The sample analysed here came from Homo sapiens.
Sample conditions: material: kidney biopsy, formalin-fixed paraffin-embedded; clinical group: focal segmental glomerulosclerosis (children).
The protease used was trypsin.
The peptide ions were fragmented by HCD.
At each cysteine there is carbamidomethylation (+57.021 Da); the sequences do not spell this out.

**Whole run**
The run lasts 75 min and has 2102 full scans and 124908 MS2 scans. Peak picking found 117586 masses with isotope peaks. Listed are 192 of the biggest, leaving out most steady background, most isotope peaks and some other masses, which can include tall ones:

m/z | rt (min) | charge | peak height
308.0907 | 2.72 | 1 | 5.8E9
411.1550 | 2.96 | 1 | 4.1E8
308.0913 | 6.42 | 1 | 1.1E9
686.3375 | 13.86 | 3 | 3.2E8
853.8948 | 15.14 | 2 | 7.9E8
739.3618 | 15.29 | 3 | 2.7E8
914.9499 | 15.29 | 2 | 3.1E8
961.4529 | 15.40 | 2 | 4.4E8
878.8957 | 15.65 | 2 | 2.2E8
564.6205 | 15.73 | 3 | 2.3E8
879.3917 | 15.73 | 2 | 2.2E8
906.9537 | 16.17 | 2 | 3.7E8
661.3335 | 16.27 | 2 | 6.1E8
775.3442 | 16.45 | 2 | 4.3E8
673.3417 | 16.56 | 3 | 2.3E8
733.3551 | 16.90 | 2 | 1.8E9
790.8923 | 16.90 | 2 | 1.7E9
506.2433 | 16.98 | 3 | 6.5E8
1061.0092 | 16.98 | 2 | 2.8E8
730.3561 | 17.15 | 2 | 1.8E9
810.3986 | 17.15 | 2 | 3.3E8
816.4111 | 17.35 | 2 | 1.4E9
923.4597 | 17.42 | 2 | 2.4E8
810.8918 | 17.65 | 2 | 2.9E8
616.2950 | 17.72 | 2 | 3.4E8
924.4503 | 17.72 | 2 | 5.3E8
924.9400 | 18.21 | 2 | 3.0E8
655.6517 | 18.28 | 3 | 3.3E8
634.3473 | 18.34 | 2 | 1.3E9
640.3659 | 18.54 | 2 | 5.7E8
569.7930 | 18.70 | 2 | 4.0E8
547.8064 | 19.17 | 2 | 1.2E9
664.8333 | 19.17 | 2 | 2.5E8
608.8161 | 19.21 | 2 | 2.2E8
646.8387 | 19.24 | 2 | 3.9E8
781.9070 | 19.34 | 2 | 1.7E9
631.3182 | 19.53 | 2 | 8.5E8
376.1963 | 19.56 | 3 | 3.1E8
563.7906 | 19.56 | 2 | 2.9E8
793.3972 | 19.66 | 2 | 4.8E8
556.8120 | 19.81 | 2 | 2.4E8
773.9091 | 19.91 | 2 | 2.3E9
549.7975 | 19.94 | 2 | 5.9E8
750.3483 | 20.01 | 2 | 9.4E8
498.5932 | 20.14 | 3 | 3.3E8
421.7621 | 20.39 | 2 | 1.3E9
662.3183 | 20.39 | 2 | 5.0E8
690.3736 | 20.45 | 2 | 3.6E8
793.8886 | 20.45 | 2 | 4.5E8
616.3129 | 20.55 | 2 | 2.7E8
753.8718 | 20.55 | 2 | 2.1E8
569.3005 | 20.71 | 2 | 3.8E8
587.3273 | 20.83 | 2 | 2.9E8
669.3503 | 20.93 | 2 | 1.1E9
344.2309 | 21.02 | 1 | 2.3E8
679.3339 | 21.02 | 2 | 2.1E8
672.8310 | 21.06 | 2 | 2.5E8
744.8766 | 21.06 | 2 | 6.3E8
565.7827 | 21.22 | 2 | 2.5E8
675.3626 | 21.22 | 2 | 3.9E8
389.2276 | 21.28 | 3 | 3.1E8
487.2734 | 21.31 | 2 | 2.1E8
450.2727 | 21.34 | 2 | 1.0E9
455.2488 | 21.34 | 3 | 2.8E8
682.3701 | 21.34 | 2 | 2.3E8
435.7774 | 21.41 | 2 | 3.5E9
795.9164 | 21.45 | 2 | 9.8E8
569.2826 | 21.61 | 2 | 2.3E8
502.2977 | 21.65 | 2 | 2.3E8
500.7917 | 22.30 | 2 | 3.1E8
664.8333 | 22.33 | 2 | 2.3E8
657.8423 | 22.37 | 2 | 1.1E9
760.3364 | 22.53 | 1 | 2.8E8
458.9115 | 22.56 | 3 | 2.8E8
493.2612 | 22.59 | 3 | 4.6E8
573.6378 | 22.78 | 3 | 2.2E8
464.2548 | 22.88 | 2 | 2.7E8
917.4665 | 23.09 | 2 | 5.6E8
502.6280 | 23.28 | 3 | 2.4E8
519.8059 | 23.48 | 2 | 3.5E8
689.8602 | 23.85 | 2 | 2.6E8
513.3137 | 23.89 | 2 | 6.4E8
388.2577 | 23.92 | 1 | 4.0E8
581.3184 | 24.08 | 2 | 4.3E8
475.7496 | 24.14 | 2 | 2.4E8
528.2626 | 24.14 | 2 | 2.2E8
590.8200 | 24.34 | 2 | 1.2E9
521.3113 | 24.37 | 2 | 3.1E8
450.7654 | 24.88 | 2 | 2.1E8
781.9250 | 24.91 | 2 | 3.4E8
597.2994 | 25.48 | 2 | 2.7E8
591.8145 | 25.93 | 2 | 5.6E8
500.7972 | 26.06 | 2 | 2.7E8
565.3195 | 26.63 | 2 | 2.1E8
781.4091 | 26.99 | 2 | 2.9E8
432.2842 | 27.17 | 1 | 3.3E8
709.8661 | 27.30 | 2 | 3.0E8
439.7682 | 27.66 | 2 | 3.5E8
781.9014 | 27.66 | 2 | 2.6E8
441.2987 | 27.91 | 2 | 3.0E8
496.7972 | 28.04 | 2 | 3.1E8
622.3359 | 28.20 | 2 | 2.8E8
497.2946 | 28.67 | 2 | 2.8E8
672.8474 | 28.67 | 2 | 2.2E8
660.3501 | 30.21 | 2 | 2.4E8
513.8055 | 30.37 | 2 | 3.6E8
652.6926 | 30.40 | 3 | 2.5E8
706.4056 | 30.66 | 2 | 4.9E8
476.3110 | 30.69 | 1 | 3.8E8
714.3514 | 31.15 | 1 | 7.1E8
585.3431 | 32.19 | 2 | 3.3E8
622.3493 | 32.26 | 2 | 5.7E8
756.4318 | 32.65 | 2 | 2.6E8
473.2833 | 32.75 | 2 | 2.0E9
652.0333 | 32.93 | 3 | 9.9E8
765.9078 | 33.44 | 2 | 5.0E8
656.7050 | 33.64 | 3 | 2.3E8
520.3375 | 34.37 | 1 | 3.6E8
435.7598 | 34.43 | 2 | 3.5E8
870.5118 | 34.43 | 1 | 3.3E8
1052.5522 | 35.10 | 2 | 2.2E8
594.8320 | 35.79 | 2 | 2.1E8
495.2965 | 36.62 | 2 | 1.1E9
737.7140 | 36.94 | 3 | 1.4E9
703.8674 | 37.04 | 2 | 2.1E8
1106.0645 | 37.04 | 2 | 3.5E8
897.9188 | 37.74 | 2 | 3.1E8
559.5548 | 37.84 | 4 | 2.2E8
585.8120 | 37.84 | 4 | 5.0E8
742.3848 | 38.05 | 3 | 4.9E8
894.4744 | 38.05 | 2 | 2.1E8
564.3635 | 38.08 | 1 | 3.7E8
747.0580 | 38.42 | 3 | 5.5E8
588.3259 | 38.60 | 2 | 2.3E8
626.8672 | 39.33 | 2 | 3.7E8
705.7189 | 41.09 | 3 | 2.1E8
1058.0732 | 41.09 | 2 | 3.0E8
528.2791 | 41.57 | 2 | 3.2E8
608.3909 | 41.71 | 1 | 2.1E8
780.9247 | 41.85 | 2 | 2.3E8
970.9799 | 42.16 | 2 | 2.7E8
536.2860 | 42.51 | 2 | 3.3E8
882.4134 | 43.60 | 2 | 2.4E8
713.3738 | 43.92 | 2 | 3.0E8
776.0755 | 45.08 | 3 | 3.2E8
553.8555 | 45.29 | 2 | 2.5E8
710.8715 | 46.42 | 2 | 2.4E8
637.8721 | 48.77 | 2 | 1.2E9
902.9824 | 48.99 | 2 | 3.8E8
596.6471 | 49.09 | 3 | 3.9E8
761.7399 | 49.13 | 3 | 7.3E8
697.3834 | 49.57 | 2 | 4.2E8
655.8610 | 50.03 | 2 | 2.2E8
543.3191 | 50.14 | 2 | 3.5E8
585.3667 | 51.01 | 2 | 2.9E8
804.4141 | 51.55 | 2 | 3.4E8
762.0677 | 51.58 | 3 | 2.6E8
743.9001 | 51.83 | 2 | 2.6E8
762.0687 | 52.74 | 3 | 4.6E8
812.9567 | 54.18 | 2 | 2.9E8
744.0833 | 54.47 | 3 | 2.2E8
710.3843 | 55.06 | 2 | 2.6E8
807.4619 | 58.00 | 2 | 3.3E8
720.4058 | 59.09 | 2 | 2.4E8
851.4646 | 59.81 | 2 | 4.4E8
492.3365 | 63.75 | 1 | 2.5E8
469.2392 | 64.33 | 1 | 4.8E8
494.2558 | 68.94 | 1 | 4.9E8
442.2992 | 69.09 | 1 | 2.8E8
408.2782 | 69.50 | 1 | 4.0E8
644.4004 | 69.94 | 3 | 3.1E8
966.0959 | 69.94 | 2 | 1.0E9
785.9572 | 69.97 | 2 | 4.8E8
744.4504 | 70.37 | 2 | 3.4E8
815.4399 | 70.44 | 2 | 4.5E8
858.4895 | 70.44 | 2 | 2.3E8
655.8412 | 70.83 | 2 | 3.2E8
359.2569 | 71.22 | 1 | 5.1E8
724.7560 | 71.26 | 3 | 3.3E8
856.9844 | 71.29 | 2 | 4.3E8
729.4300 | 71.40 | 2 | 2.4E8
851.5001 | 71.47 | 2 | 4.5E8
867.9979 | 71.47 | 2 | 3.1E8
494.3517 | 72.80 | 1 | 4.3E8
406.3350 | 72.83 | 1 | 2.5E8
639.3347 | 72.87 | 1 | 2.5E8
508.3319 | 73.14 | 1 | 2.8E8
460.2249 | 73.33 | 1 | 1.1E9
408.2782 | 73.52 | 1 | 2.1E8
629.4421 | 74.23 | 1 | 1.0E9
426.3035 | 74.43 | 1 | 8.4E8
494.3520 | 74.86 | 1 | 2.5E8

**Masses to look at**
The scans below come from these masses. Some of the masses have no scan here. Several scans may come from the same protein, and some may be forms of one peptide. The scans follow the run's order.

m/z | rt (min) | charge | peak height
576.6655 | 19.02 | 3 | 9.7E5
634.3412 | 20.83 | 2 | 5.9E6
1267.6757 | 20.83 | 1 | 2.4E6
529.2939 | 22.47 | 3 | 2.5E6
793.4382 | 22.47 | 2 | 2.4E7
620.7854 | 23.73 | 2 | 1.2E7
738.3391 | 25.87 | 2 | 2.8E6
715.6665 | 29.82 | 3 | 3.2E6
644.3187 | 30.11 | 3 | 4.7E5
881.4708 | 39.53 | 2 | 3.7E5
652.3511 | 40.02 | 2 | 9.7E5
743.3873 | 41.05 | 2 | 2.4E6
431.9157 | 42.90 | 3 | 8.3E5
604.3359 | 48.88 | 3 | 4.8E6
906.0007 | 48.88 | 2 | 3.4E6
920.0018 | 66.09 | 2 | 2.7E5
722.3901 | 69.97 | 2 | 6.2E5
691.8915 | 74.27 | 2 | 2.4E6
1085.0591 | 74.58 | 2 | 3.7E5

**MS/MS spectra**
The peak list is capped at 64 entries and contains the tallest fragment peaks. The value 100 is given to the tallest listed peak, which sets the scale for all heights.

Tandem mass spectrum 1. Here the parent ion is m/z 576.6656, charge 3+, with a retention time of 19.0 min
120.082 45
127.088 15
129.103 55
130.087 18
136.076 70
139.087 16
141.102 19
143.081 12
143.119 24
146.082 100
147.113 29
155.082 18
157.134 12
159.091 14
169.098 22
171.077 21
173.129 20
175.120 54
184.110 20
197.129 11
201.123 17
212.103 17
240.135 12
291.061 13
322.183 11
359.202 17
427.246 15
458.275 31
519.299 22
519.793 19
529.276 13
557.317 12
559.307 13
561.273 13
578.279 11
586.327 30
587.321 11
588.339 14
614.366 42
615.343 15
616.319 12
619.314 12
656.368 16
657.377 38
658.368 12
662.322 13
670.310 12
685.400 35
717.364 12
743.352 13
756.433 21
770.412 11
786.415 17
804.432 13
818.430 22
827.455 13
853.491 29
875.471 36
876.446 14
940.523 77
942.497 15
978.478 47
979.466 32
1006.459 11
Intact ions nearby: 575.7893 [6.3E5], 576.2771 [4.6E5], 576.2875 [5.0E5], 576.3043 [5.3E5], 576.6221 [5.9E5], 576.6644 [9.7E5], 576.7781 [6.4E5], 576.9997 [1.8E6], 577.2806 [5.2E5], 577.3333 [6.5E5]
Peak assignments: y1 = 175.120, y6 = 614.366, b9 = 875.471, y7 = 685.400, y4 = 458.275, b13^2 = 586.327, y9 = 853.491, y8 = 756.433, y3 = 359.202, y9^2 = 427.246, b8 = 804.432, internal APA = 240.135
Top hit: K(me)TTTLSGTAPAAGVVPSR
Est. probability: 60%
Runners-up: something unlisted 40%
Source protein: Microtubule-associated protein 4 (MAP4, P27816), if the peptide is right

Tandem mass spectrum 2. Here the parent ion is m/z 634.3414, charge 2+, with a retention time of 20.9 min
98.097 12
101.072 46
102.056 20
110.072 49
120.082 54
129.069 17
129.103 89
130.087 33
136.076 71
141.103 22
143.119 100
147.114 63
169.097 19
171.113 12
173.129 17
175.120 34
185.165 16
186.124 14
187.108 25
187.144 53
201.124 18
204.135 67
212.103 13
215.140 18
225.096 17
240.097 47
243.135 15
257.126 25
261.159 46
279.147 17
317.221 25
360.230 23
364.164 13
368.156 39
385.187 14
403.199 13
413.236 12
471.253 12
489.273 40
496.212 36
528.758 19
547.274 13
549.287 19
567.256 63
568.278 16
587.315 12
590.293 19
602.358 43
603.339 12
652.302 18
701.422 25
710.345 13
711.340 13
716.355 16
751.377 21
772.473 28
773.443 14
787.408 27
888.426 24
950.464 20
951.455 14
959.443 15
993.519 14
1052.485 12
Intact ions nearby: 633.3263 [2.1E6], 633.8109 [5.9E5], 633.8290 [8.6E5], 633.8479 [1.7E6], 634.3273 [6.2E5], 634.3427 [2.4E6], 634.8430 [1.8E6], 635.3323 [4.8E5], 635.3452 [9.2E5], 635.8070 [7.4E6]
Peak assignments: y1-H2O = 129.103, b5 = 567.256, y1 = 147.114, imm H = 110.072, imm Q = 101.072, y5 = 602.358, y4 = 489.273, b3 = 368.156, b4 = 496.212, y1-NH3 = 130.087, y7 = 772.473, y6 = 701.422, imm E = 102.056, b9 = 993.519, y4-H2O = 471.253
Top hit: TEHQAVLAE(me)QK
Est. probability: 85%
Runners-up: something unlisted 15%
Source protein: ATP-binding cassette sub-family C member 5 (ABCC5, O15440)

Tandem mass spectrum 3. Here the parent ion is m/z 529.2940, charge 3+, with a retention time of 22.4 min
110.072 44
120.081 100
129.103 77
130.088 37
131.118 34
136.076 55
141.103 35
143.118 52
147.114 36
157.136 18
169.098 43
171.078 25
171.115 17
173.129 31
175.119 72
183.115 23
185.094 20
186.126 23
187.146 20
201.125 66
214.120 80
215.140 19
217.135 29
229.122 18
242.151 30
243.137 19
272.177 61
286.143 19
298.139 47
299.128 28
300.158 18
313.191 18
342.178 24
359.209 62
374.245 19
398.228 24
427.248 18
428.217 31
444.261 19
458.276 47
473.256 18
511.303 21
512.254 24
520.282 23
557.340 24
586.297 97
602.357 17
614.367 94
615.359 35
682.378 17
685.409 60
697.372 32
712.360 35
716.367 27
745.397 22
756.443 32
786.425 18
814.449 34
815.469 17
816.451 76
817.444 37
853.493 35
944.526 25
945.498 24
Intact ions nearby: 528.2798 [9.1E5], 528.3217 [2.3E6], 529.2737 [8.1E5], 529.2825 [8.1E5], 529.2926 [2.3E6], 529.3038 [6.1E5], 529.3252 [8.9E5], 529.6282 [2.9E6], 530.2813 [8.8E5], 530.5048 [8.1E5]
Peak assignments: y6 = 614.367, y1 = 175.119, y3 = 359.209, y7 = 685.409, y4 = 458.276, y9 = 853.493, y8 = 756.443, y3-NH3 = 342.178, y5 = 557.340, b2-H2O = 185.094, b3-H2O = 286.143, y9^2 = 427.248
Top hit: TTTLSGTAPAAGVVPSR
Est. probability: 99%
Runners-up: n/a
Source protein: Microtubule-associated protein 4 (MAP4, P27816)

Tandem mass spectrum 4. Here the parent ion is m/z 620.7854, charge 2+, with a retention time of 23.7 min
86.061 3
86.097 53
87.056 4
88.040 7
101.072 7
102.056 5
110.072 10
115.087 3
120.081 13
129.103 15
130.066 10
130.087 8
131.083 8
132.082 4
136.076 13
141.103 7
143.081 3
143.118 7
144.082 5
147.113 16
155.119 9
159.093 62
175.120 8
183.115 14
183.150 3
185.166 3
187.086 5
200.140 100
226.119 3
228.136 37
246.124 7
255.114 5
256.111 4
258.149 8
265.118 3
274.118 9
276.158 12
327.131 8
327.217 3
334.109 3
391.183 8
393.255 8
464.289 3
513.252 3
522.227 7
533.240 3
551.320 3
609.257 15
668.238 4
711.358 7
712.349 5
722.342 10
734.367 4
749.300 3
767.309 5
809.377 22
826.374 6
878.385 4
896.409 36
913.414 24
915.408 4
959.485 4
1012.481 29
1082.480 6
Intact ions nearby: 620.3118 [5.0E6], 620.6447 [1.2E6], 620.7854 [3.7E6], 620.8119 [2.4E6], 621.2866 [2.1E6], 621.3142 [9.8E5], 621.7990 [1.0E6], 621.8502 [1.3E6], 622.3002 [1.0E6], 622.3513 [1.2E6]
Peak assignments: imm W = 159.093, imm L/I = 86.097, y8 = 896.409, y7 = 809.377, y1 = 147.113, y5 = 609.257, y1-H2O = 129.103, y2 = 276.158, y6 = 722.342, y3 = 391.183, y1-NH3 = 130.087, a2 = 131.083, y2-H2O = 258.149, y4 = 522.227, imm D = 88.040, y9 = 1082.480, imm E = 102.056, y8-H2O = 878.385, y9-NH3^2 = 533.240, internal SMD = 334.109
Top hit: ASWSSLSMDEK
Est. probability: 99%
Runners-up: n/a
Source protein: Cytochrome c oxidase subunit 4 isoform 1, mitochondrial (COX4I1, P13073)
Looks chimeric with: NIVSDCSAFVK (2+), giving b2 = 228.136, y3 = 393.255, y4 = 464.289, y5 = 551.320, y6 = 711.358, y8 = 913.414, y9 = 1012.481

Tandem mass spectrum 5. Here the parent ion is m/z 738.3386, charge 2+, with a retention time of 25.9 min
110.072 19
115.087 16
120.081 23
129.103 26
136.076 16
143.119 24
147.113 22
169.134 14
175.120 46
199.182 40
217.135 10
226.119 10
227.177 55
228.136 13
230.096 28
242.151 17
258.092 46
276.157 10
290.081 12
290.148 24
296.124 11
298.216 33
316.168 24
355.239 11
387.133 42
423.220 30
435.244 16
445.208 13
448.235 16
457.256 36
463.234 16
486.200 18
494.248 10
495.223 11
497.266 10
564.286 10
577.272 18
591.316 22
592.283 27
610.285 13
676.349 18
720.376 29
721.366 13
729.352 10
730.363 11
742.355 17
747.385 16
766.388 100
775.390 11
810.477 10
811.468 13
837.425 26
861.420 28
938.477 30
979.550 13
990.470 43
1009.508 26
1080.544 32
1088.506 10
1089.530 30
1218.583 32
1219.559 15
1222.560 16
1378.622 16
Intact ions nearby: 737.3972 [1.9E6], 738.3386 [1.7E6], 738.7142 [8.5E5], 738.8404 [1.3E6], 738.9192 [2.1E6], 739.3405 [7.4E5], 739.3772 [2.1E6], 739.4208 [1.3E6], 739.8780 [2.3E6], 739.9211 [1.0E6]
Peak assignments: b2 = 258.092, y1 = 175.120, y8 = 990.470, b3 = 387.133, y10 = 1218.583, y9 = 1089.530, y7 = 861.420, a2 = 230.096, y4 = 577.272, y5 = 676.349, b4 = 486.200, y3 = 448.235, y6 = 747.385, y11 = 1378.622, y6-NH3 = 730.363
Top hit: PCEVENAVESWR
Est. probability: 99%
Runners-up: n/a
Source protein: F-actin-capping protein subunit alpha-2 (CAPZA2, P47755)

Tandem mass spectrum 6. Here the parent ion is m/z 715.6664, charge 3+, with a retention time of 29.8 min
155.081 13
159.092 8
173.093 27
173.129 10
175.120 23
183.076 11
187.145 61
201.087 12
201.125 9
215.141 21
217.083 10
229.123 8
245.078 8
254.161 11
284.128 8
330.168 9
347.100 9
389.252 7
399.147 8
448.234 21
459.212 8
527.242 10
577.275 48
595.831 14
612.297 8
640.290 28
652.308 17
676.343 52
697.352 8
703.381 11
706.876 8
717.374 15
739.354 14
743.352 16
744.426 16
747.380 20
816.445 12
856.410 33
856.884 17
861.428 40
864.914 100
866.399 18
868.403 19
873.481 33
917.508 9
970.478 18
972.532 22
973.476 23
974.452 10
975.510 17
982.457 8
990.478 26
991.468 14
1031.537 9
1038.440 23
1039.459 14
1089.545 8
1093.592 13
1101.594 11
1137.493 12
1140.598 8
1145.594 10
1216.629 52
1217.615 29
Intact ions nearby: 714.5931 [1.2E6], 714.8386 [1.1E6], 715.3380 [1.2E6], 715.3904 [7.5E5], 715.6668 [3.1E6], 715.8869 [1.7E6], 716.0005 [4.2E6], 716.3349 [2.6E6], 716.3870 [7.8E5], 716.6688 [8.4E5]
Relative to scan 5, the neutral mass is about 669.31 Da heavier. Recurring here: scan 5's y1, y3, y4, y5, y6, y7, y8 and y9.
Peak assignments: y14^2 = 864.914, y5 = 676.343, y4 = 577.275, y7 = 861.428, y14-NH3^2 = 856.410, internal PRPCE = 640.290, a2 = 173.093, y8 = 990.478, y1 = 175.120, b9-H2O = 1038.440, y3 = 448.234, y6 = 747.380, b6-H2O = 652.308, b10-H2O = 1137.493, b2 = 201.087, b2-H2O = 183.076, internal PR = 254.161, internal TD = 217.083, y5-NH3^2 = 330.168, b4-H2O = 399.147, b3-H2O = 284.128, imm W = 159.092, y9 = 1089.545
Top hit: EATDPRPCEVENAVESWR
Est. probability: 99%
Runners-up: n/a
Source protein: F-actin-capping protein subunit alpha-2 (CAPZA2, P47755)

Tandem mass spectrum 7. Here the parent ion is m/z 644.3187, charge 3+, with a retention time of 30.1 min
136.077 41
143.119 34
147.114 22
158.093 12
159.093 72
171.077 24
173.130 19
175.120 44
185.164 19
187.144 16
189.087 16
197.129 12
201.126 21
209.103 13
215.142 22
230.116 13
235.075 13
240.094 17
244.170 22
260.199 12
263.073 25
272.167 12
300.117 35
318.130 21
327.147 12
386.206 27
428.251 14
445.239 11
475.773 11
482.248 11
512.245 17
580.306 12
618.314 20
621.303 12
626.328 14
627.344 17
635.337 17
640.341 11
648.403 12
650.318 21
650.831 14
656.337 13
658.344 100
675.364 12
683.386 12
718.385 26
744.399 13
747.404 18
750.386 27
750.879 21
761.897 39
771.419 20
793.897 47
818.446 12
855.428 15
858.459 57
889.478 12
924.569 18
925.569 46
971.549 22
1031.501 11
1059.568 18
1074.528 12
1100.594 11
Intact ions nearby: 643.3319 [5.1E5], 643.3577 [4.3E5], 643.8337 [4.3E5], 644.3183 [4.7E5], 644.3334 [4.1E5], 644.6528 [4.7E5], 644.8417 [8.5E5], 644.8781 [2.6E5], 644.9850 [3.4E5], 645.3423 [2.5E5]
Peak assignments: imm W = 159.093, y13^2 = 793.897, y1 = 175.120, imm Y = 136.077, y13-CH4SO^2 = 761.897, y12^2 = 750.386, y10^2 = 650.318, y1-NH3 = 158.093, y4 = 580.306, b3-H2O = 327.147, y7^2 = 475.773
Top hit: ASWSSLSM(ox)DEK(me)VELYR
Est. probability: 30%
Runners-up: ASWSSLSM(ox)DE(me)KVELYR 10%; something unlisted 60%
Source protein: Cytochrome c oxidase subunit 4 isoform 1, mitochondrial (COX4I1, P13073), if the peptide is right

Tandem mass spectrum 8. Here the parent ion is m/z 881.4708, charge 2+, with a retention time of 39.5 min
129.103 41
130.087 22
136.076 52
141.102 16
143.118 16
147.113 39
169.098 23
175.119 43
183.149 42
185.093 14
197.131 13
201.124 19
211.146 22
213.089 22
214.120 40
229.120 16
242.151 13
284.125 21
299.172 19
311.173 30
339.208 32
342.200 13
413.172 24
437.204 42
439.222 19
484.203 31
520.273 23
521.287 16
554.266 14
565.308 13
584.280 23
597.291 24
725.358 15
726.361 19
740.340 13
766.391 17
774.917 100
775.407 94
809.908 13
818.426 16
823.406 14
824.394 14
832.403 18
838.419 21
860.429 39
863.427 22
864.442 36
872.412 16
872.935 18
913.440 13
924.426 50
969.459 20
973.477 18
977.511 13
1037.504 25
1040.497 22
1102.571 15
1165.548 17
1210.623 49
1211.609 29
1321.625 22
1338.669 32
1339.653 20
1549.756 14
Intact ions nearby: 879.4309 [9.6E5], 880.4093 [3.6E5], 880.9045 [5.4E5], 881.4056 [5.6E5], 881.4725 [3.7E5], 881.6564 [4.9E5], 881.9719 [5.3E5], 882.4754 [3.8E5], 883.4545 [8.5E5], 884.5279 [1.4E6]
Peak assignments: y13^2 = 774.917, imm Y = 136.076, y10 = 1210.623, y1-H2O = 129.103, b2 = 214.120, y1 = 147.113, y6-H2O = 864.442, y11 = 1338.669, b3 = 311.173, y10-NH3^2 = 597.291, y11-NH3 = 1321.625, y1-NH3 = 130.087, y8 = 1040.497, y7 = 969.459, y3 = 439.222, internal IQG = 299.172, precursor-NH3^2 = 872.935, y13-NH3^2 = 766.391, y14-NH3^2 = 823.406, y5 = 740.340, internal GLA = 242.151
Top hit: VNPIQGLASK(me)WDYEK
Est. probability: 85%
Runners-up: something unlisted 15%
Source protein: Cytochrome c oxidase subunit 4 isoform 1, mitochondrial (COX4I1, P13073)

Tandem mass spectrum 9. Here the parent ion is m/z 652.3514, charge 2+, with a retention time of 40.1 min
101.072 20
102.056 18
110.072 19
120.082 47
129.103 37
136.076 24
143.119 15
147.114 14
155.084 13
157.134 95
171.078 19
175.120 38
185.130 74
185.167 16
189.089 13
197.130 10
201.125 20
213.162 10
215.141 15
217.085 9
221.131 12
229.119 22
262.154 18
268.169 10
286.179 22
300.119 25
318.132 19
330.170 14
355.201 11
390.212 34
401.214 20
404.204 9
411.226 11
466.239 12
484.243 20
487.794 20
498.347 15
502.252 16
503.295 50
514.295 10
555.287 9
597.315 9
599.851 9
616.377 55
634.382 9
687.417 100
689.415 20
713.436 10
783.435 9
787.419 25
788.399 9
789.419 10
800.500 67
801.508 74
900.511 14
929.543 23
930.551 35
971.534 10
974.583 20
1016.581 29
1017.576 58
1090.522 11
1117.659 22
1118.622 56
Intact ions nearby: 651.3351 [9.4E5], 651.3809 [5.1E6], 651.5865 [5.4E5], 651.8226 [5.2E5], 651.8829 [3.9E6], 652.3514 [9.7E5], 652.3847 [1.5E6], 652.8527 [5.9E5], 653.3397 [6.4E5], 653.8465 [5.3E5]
Peak assignments: imm F = 120.082, y1 = 175.120, y6 = 787.419, imm Q = 101.072, y3 = 401.214, imm E = 102.056, y7 = 900.511, y8 = 971.534, y4 = 514.295
Top hit: FGQAICLLPER
Est. probability: 90%
Runners-up: n/a
Source protein: Tetratricopeptide repeat protein 36 (TTC36, A6NLP5)
Looks chimeric with: ALTSEIALLQSR (2+), giving b2 = 185.130, y2 = 262.154, b3 = 286.179, y3 = 390.212, b5 = 502.252, y4 = 503.295, y5 = 616.377, y6 = 687.417, y7 = 800.500, y8 = 929.543, y9 = 1016.581

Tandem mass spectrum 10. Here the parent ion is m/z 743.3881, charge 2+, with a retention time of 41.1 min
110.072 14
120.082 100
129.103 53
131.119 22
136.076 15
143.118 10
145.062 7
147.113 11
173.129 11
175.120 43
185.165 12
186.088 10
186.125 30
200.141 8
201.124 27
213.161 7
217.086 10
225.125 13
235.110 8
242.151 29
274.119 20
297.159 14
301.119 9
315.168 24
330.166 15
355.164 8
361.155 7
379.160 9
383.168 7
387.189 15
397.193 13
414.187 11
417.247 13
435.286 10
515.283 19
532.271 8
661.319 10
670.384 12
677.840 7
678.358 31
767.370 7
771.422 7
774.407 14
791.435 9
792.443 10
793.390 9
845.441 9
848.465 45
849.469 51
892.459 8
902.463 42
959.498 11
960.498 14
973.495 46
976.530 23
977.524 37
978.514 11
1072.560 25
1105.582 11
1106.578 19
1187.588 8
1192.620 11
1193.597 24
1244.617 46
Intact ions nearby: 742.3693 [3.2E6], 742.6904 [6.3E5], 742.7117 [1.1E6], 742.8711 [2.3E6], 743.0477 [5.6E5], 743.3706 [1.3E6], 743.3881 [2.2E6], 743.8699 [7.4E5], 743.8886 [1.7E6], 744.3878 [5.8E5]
Peak assignments: y12 = 1244.617, y9 = 973.495, y1 = 175.120, y8 = 902.463, b2 = 242.151, y10 = 1072.560, y6 = 774.407, y3 = 417.247, b2-NH3 = 225.125, y5 = 661.319, y7 = 845.441, y11 = 1187.588, y4 = 532.271, y13-H2O^2 = 677.840
Top hit: LQGDVAGALEDLER
Est. probability: 99%
Runners-up: n/a
Source protein: Tetratricopeptide repeat protein 36 (TTC36, A6NLP5)
Looks chimeric with: GSFSEQGINEFLR (2+), giving b2 = 145.062, b4 = 379.160, y5 = 678.358, y7 = 848.465, y8 = 976.530

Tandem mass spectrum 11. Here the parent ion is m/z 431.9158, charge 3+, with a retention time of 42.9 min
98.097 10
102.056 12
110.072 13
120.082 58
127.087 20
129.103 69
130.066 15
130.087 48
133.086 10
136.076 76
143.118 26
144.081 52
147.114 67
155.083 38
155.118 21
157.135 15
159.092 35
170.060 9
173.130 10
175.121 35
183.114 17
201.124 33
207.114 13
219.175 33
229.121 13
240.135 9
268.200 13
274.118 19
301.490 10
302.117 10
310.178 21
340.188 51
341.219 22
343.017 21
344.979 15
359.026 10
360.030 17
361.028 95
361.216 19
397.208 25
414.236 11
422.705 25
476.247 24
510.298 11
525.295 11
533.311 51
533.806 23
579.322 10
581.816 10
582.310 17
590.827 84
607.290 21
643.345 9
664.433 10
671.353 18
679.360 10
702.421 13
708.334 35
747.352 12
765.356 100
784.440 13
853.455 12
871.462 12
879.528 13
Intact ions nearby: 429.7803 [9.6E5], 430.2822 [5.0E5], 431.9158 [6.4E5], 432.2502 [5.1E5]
Peak assignments: y9^2 = 590.827, imm Y = 136.076, y1-H2O = 129.103, y1 = 147.114, y8^2 = 533.311, y1-NH3 = 130.087, imm W = 159.092, a2 = 201.124, y3 = 397.208, y2 = 310.178, b5 = 671.353, y9-NH3^2 = 582.310, b2 = 229.121, y7 = 879.528, b6 = 784.440, y4 = 510.298, y9-H2O^2 = 581.816
Top hit: IDWNK(me)ILSYK
Est. probability: 85%
Runners-up: something unlisted 15%
Source protein: F-actin-capping protein subunit alpha-2 (CAPZA2, P47755) (or a close relative)

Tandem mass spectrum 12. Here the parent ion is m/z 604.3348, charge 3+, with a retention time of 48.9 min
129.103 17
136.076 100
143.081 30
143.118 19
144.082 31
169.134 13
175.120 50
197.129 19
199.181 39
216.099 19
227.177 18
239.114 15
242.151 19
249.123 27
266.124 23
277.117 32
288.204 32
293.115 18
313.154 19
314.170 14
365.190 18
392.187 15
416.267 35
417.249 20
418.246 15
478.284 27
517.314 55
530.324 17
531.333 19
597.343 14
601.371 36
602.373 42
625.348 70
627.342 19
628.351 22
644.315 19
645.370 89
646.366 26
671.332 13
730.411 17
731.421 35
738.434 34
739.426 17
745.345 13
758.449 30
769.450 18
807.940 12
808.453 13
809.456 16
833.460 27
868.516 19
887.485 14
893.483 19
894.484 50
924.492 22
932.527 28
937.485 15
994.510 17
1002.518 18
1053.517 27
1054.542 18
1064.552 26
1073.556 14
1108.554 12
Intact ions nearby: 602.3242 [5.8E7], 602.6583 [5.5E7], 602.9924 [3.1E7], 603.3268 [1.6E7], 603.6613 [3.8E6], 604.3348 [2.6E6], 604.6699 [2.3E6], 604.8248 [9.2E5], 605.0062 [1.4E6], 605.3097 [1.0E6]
Peak assignments: y6 = 645.370, b5 = 625.348, y5 = 517.314, y1 = 175.120, y4 = 416.267, b6 = 738.434, y7 = 758.449, b4 = 478.284, b9 = 1053.517, b2 = 266.124, y6-NH3 = 628.351, b8 = 924.492, internal GLA = 242.151, y9 = 1002.518, b3 = 365.190, b7 = 809.456, y8 = 887.485, y10 = 1073.556
Top hit: HQVLFIADEIQTGLAR
Est. probability: 99%
Runners-up: n/a
Source protein: Ornithine aminotransferase, mitochondrial (OAT, P04181)

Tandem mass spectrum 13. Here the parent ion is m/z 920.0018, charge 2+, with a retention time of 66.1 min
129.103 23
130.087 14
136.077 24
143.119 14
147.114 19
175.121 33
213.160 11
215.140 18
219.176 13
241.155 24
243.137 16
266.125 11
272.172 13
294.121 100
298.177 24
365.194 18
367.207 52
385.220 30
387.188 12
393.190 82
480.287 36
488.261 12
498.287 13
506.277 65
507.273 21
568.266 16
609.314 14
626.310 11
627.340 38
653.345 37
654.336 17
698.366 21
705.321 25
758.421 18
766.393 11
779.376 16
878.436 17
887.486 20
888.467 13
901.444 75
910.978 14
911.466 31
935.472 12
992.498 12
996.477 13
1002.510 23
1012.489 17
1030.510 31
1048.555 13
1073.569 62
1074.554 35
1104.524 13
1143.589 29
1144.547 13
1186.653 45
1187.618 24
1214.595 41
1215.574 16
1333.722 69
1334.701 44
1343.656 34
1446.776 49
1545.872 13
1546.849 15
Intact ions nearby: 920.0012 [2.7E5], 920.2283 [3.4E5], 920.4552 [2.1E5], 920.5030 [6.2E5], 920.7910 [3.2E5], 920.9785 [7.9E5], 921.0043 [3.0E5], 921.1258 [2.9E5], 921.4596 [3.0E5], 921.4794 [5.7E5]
Compared with scan 12, this peptide measures about 28.01 Da heavier. The peaks in common include that scan's y1, y8 and y10. Shifted by that mass: scan 12's b3 to 393.190, b5 to 653.345.
Peak assignments: b2 = 294.121, b3 = 393.190, y12 = 1333.722, b4 = 506.277, y10 = 1073.569, y11 = 1186.653, b5 = 653.345, y1 = 175.121, y8 = 887.486, internal EI-CO = 215.140, a3 = 365.194, internal EI = 243.137, precursor-H2O^2 = 910.978, y14 = 1545.872, b8-NH3 = 935.472, b4-H2O = 488.261, a2 = 266.125, internal VL = 213.160
Top hit: (fo)-HQVLFIADEIQTGLAR
Est. probability: 80%
Runners-up: something unlisted 20%
Source protein: Ornithine aminotransferase, mitochondrial (OAT, P04181), if the peptide is right

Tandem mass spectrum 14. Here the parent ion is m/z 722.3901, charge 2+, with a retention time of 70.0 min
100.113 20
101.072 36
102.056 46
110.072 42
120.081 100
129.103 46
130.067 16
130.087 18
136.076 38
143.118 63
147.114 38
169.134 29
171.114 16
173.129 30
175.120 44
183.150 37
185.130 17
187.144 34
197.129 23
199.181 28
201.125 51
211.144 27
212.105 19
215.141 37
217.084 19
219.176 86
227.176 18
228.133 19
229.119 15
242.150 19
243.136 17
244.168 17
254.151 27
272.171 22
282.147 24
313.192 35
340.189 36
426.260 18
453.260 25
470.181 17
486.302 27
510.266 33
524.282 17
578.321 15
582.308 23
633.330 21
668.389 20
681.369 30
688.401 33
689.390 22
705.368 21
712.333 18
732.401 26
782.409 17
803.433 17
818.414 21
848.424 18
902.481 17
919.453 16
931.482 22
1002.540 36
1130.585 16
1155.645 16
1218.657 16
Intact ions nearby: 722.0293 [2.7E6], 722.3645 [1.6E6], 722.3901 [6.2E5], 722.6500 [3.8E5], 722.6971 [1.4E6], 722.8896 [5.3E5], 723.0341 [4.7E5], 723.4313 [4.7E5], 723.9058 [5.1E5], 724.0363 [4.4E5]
Peak assignments: no assignments
Top hit: no peptide assigned

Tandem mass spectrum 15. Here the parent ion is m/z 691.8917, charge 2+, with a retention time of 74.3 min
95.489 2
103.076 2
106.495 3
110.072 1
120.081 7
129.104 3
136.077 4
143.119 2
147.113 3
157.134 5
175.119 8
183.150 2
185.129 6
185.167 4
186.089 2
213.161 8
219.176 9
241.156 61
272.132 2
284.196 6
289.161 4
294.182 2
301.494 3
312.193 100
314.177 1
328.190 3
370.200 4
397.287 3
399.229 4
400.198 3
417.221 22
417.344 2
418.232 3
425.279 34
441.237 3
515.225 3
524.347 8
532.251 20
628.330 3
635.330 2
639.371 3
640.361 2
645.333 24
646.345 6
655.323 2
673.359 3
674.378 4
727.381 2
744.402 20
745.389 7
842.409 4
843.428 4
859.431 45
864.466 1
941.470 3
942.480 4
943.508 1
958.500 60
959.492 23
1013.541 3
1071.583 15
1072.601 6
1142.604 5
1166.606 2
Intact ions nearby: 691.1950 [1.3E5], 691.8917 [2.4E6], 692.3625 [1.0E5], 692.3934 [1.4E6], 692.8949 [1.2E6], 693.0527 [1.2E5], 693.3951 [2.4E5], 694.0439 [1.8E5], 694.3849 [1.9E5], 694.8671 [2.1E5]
Peak assignments: b3 = 312.193, b2 = 241.156, y8 = 958.500, y7 = 859.431, b4 = 425.279, y5 = 645.333, y3 = 417.221, y4 = 532.251, y6 = 744.402, y9 = 1071.583, a2 = 213.161, b5 = 524.347, y1 = 175.119, a3 = 284.196, internal AI = 185.129, internal AI-CO = 157.134, y2 = 289.161, y8-NH3 M+1 = 942.480, y7-NH3 = 842.409, y3-NH3 = 400.198, y8-NH3 = 941.470, internal IVD = 328.190, y4-NH3 = 515.225, b6 = 639.371, y6-NH3 = 727.381, b3-H2O = 294.182
Top hit: (fo)-LVAIVDVIDQNR
Est. probability: 90%
Runners-up: n/a
Source protein: Large ribosomal subunit protein eL14 (RPL14, P50914)

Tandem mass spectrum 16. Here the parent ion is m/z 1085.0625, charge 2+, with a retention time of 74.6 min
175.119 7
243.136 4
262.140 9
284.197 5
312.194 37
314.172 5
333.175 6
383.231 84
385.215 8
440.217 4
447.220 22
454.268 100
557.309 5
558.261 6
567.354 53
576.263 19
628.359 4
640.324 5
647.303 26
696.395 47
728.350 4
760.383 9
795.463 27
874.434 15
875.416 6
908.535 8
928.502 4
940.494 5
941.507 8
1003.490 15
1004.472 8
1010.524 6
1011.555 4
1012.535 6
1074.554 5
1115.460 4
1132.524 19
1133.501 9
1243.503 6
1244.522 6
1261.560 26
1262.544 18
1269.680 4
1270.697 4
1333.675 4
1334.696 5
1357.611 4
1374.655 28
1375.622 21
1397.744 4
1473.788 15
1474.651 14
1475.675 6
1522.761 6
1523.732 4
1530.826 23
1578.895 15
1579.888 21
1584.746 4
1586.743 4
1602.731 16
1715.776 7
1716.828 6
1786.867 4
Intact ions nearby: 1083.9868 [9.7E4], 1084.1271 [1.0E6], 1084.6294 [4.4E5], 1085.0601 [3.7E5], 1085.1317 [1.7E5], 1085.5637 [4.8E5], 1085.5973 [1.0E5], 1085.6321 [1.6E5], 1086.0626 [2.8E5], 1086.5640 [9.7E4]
Peak assignments: b5 = 454.268, b4 = 383.231, b6 = 567.354, b7 = 696.395, b3 = 312.194, y12 = 1374.655, b8 = 795.463, y6 = 647.303, y11 = 1261.560, y4 = 447.220, y5 = 576.263, y10 = 1132.524, y14 = 1602.731, y8 = 874.434, y7 = 760.383, y2 = 262.140, b9 = 908.535, y11-NH3 = 1244.522, y5-H2O = 558.261, y3 = 333.175, a3 = 284.197, internal ALE = 314.172, y16 = 1786.867, internal LE = 243.136, y14-H2O = 1584.746, y12-NH3 = 1357.611, y13-H2O^2 = 728.350
Top hit: (fo)-VAIAALEVLEEENLAENADK
Est. probability: 90%
Runners-up: n/a
Source protein: Ornithine aminotransferase, mitochondrial (OAT, P04181)

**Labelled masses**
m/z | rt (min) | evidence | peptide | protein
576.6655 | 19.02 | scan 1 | K(me)TTTLSGTAPAAGVVPSR (uncertain) | MAP4, if the peptide is right
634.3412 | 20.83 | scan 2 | TEHQAVLAE(me)QK | ABCC5
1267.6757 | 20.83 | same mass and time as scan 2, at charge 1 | TEHQAVLAE(me)QK | ABCC5
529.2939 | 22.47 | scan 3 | TTTLSGTAPAAGVVPSR | MAP4
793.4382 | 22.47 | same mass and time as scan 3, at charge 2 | TTTLSGTAPAAGVVPSR | MAP4
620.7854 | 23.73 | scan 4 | ASWSSLSMDEK | COX4I1
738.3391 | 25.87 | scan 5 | PCEVENAVESWR | CAPZA2
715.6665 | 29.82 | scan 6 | EATDPRPCEVENAVESWR | CAPZA2
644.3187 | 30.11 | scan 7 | ASWSSLSM(ox)DEK(me)VELYR (only a guess) | COX4I1, if the peptide is right
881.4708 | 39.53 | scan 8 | VNPIQGLASK(me)WDYEK | COX4I1
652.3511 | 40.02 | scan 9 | FGQAICLLPER | TTC36
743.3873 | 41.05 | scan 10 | LQGDVAGALEDLER | TTC36
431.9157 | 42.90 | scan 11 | IDWNK(me)ILSYK | CAPZA2 (or a close relative)
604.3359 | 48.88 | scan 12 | HQVLFIADEIQTGLAR | OAT
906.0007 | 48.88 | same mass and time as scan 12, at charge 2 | HQVLFIADEIQTGLAR | OAT
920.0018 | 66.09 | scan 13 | (fo)-HQVLFIADEIQTGLAR (uncertain) | OAT, if the peptide is right
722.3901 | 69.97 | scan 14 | unlabelled | -
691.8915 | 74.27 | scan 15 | (fo)-LVAIVDVIDQNR | RPL14
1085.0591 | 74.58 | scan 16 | (fo)-VAIAALEVLEEENLAENADK | OAT

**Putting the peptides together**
- Scans 4 and 8: 2 peptides of Cytochrome c oxidase subunit 4 isoform 1, mitochondrial (COX4I1, P13073). These scans cover residues 68-78 and 150-164 of its 169 residues. Scan 7 may belong here too.
- Scans 5, 6 and 11: 3 peptides of F-actin-capping protein subunit alpha-2 (CAPZA2, P47755). These scans cover residues 104-121 and 269-278 of its 286 residues. 1 of the peptides could also come from a close relative.
- Scans 9 and 10: 2 peptides of Tetratricopeptide repeat protein 36 (TTC36, A6NLP5). These scans cover residues 74-84 and 97-110 of its 189 residues.
- Scans 12 and 16: 2 peptides of Ornithine aminotransferase, mitochondrial (OAT, P04181). These scans cover residues 256-271 and 332-351 of its 439 residues. Scan 13 may belong here too.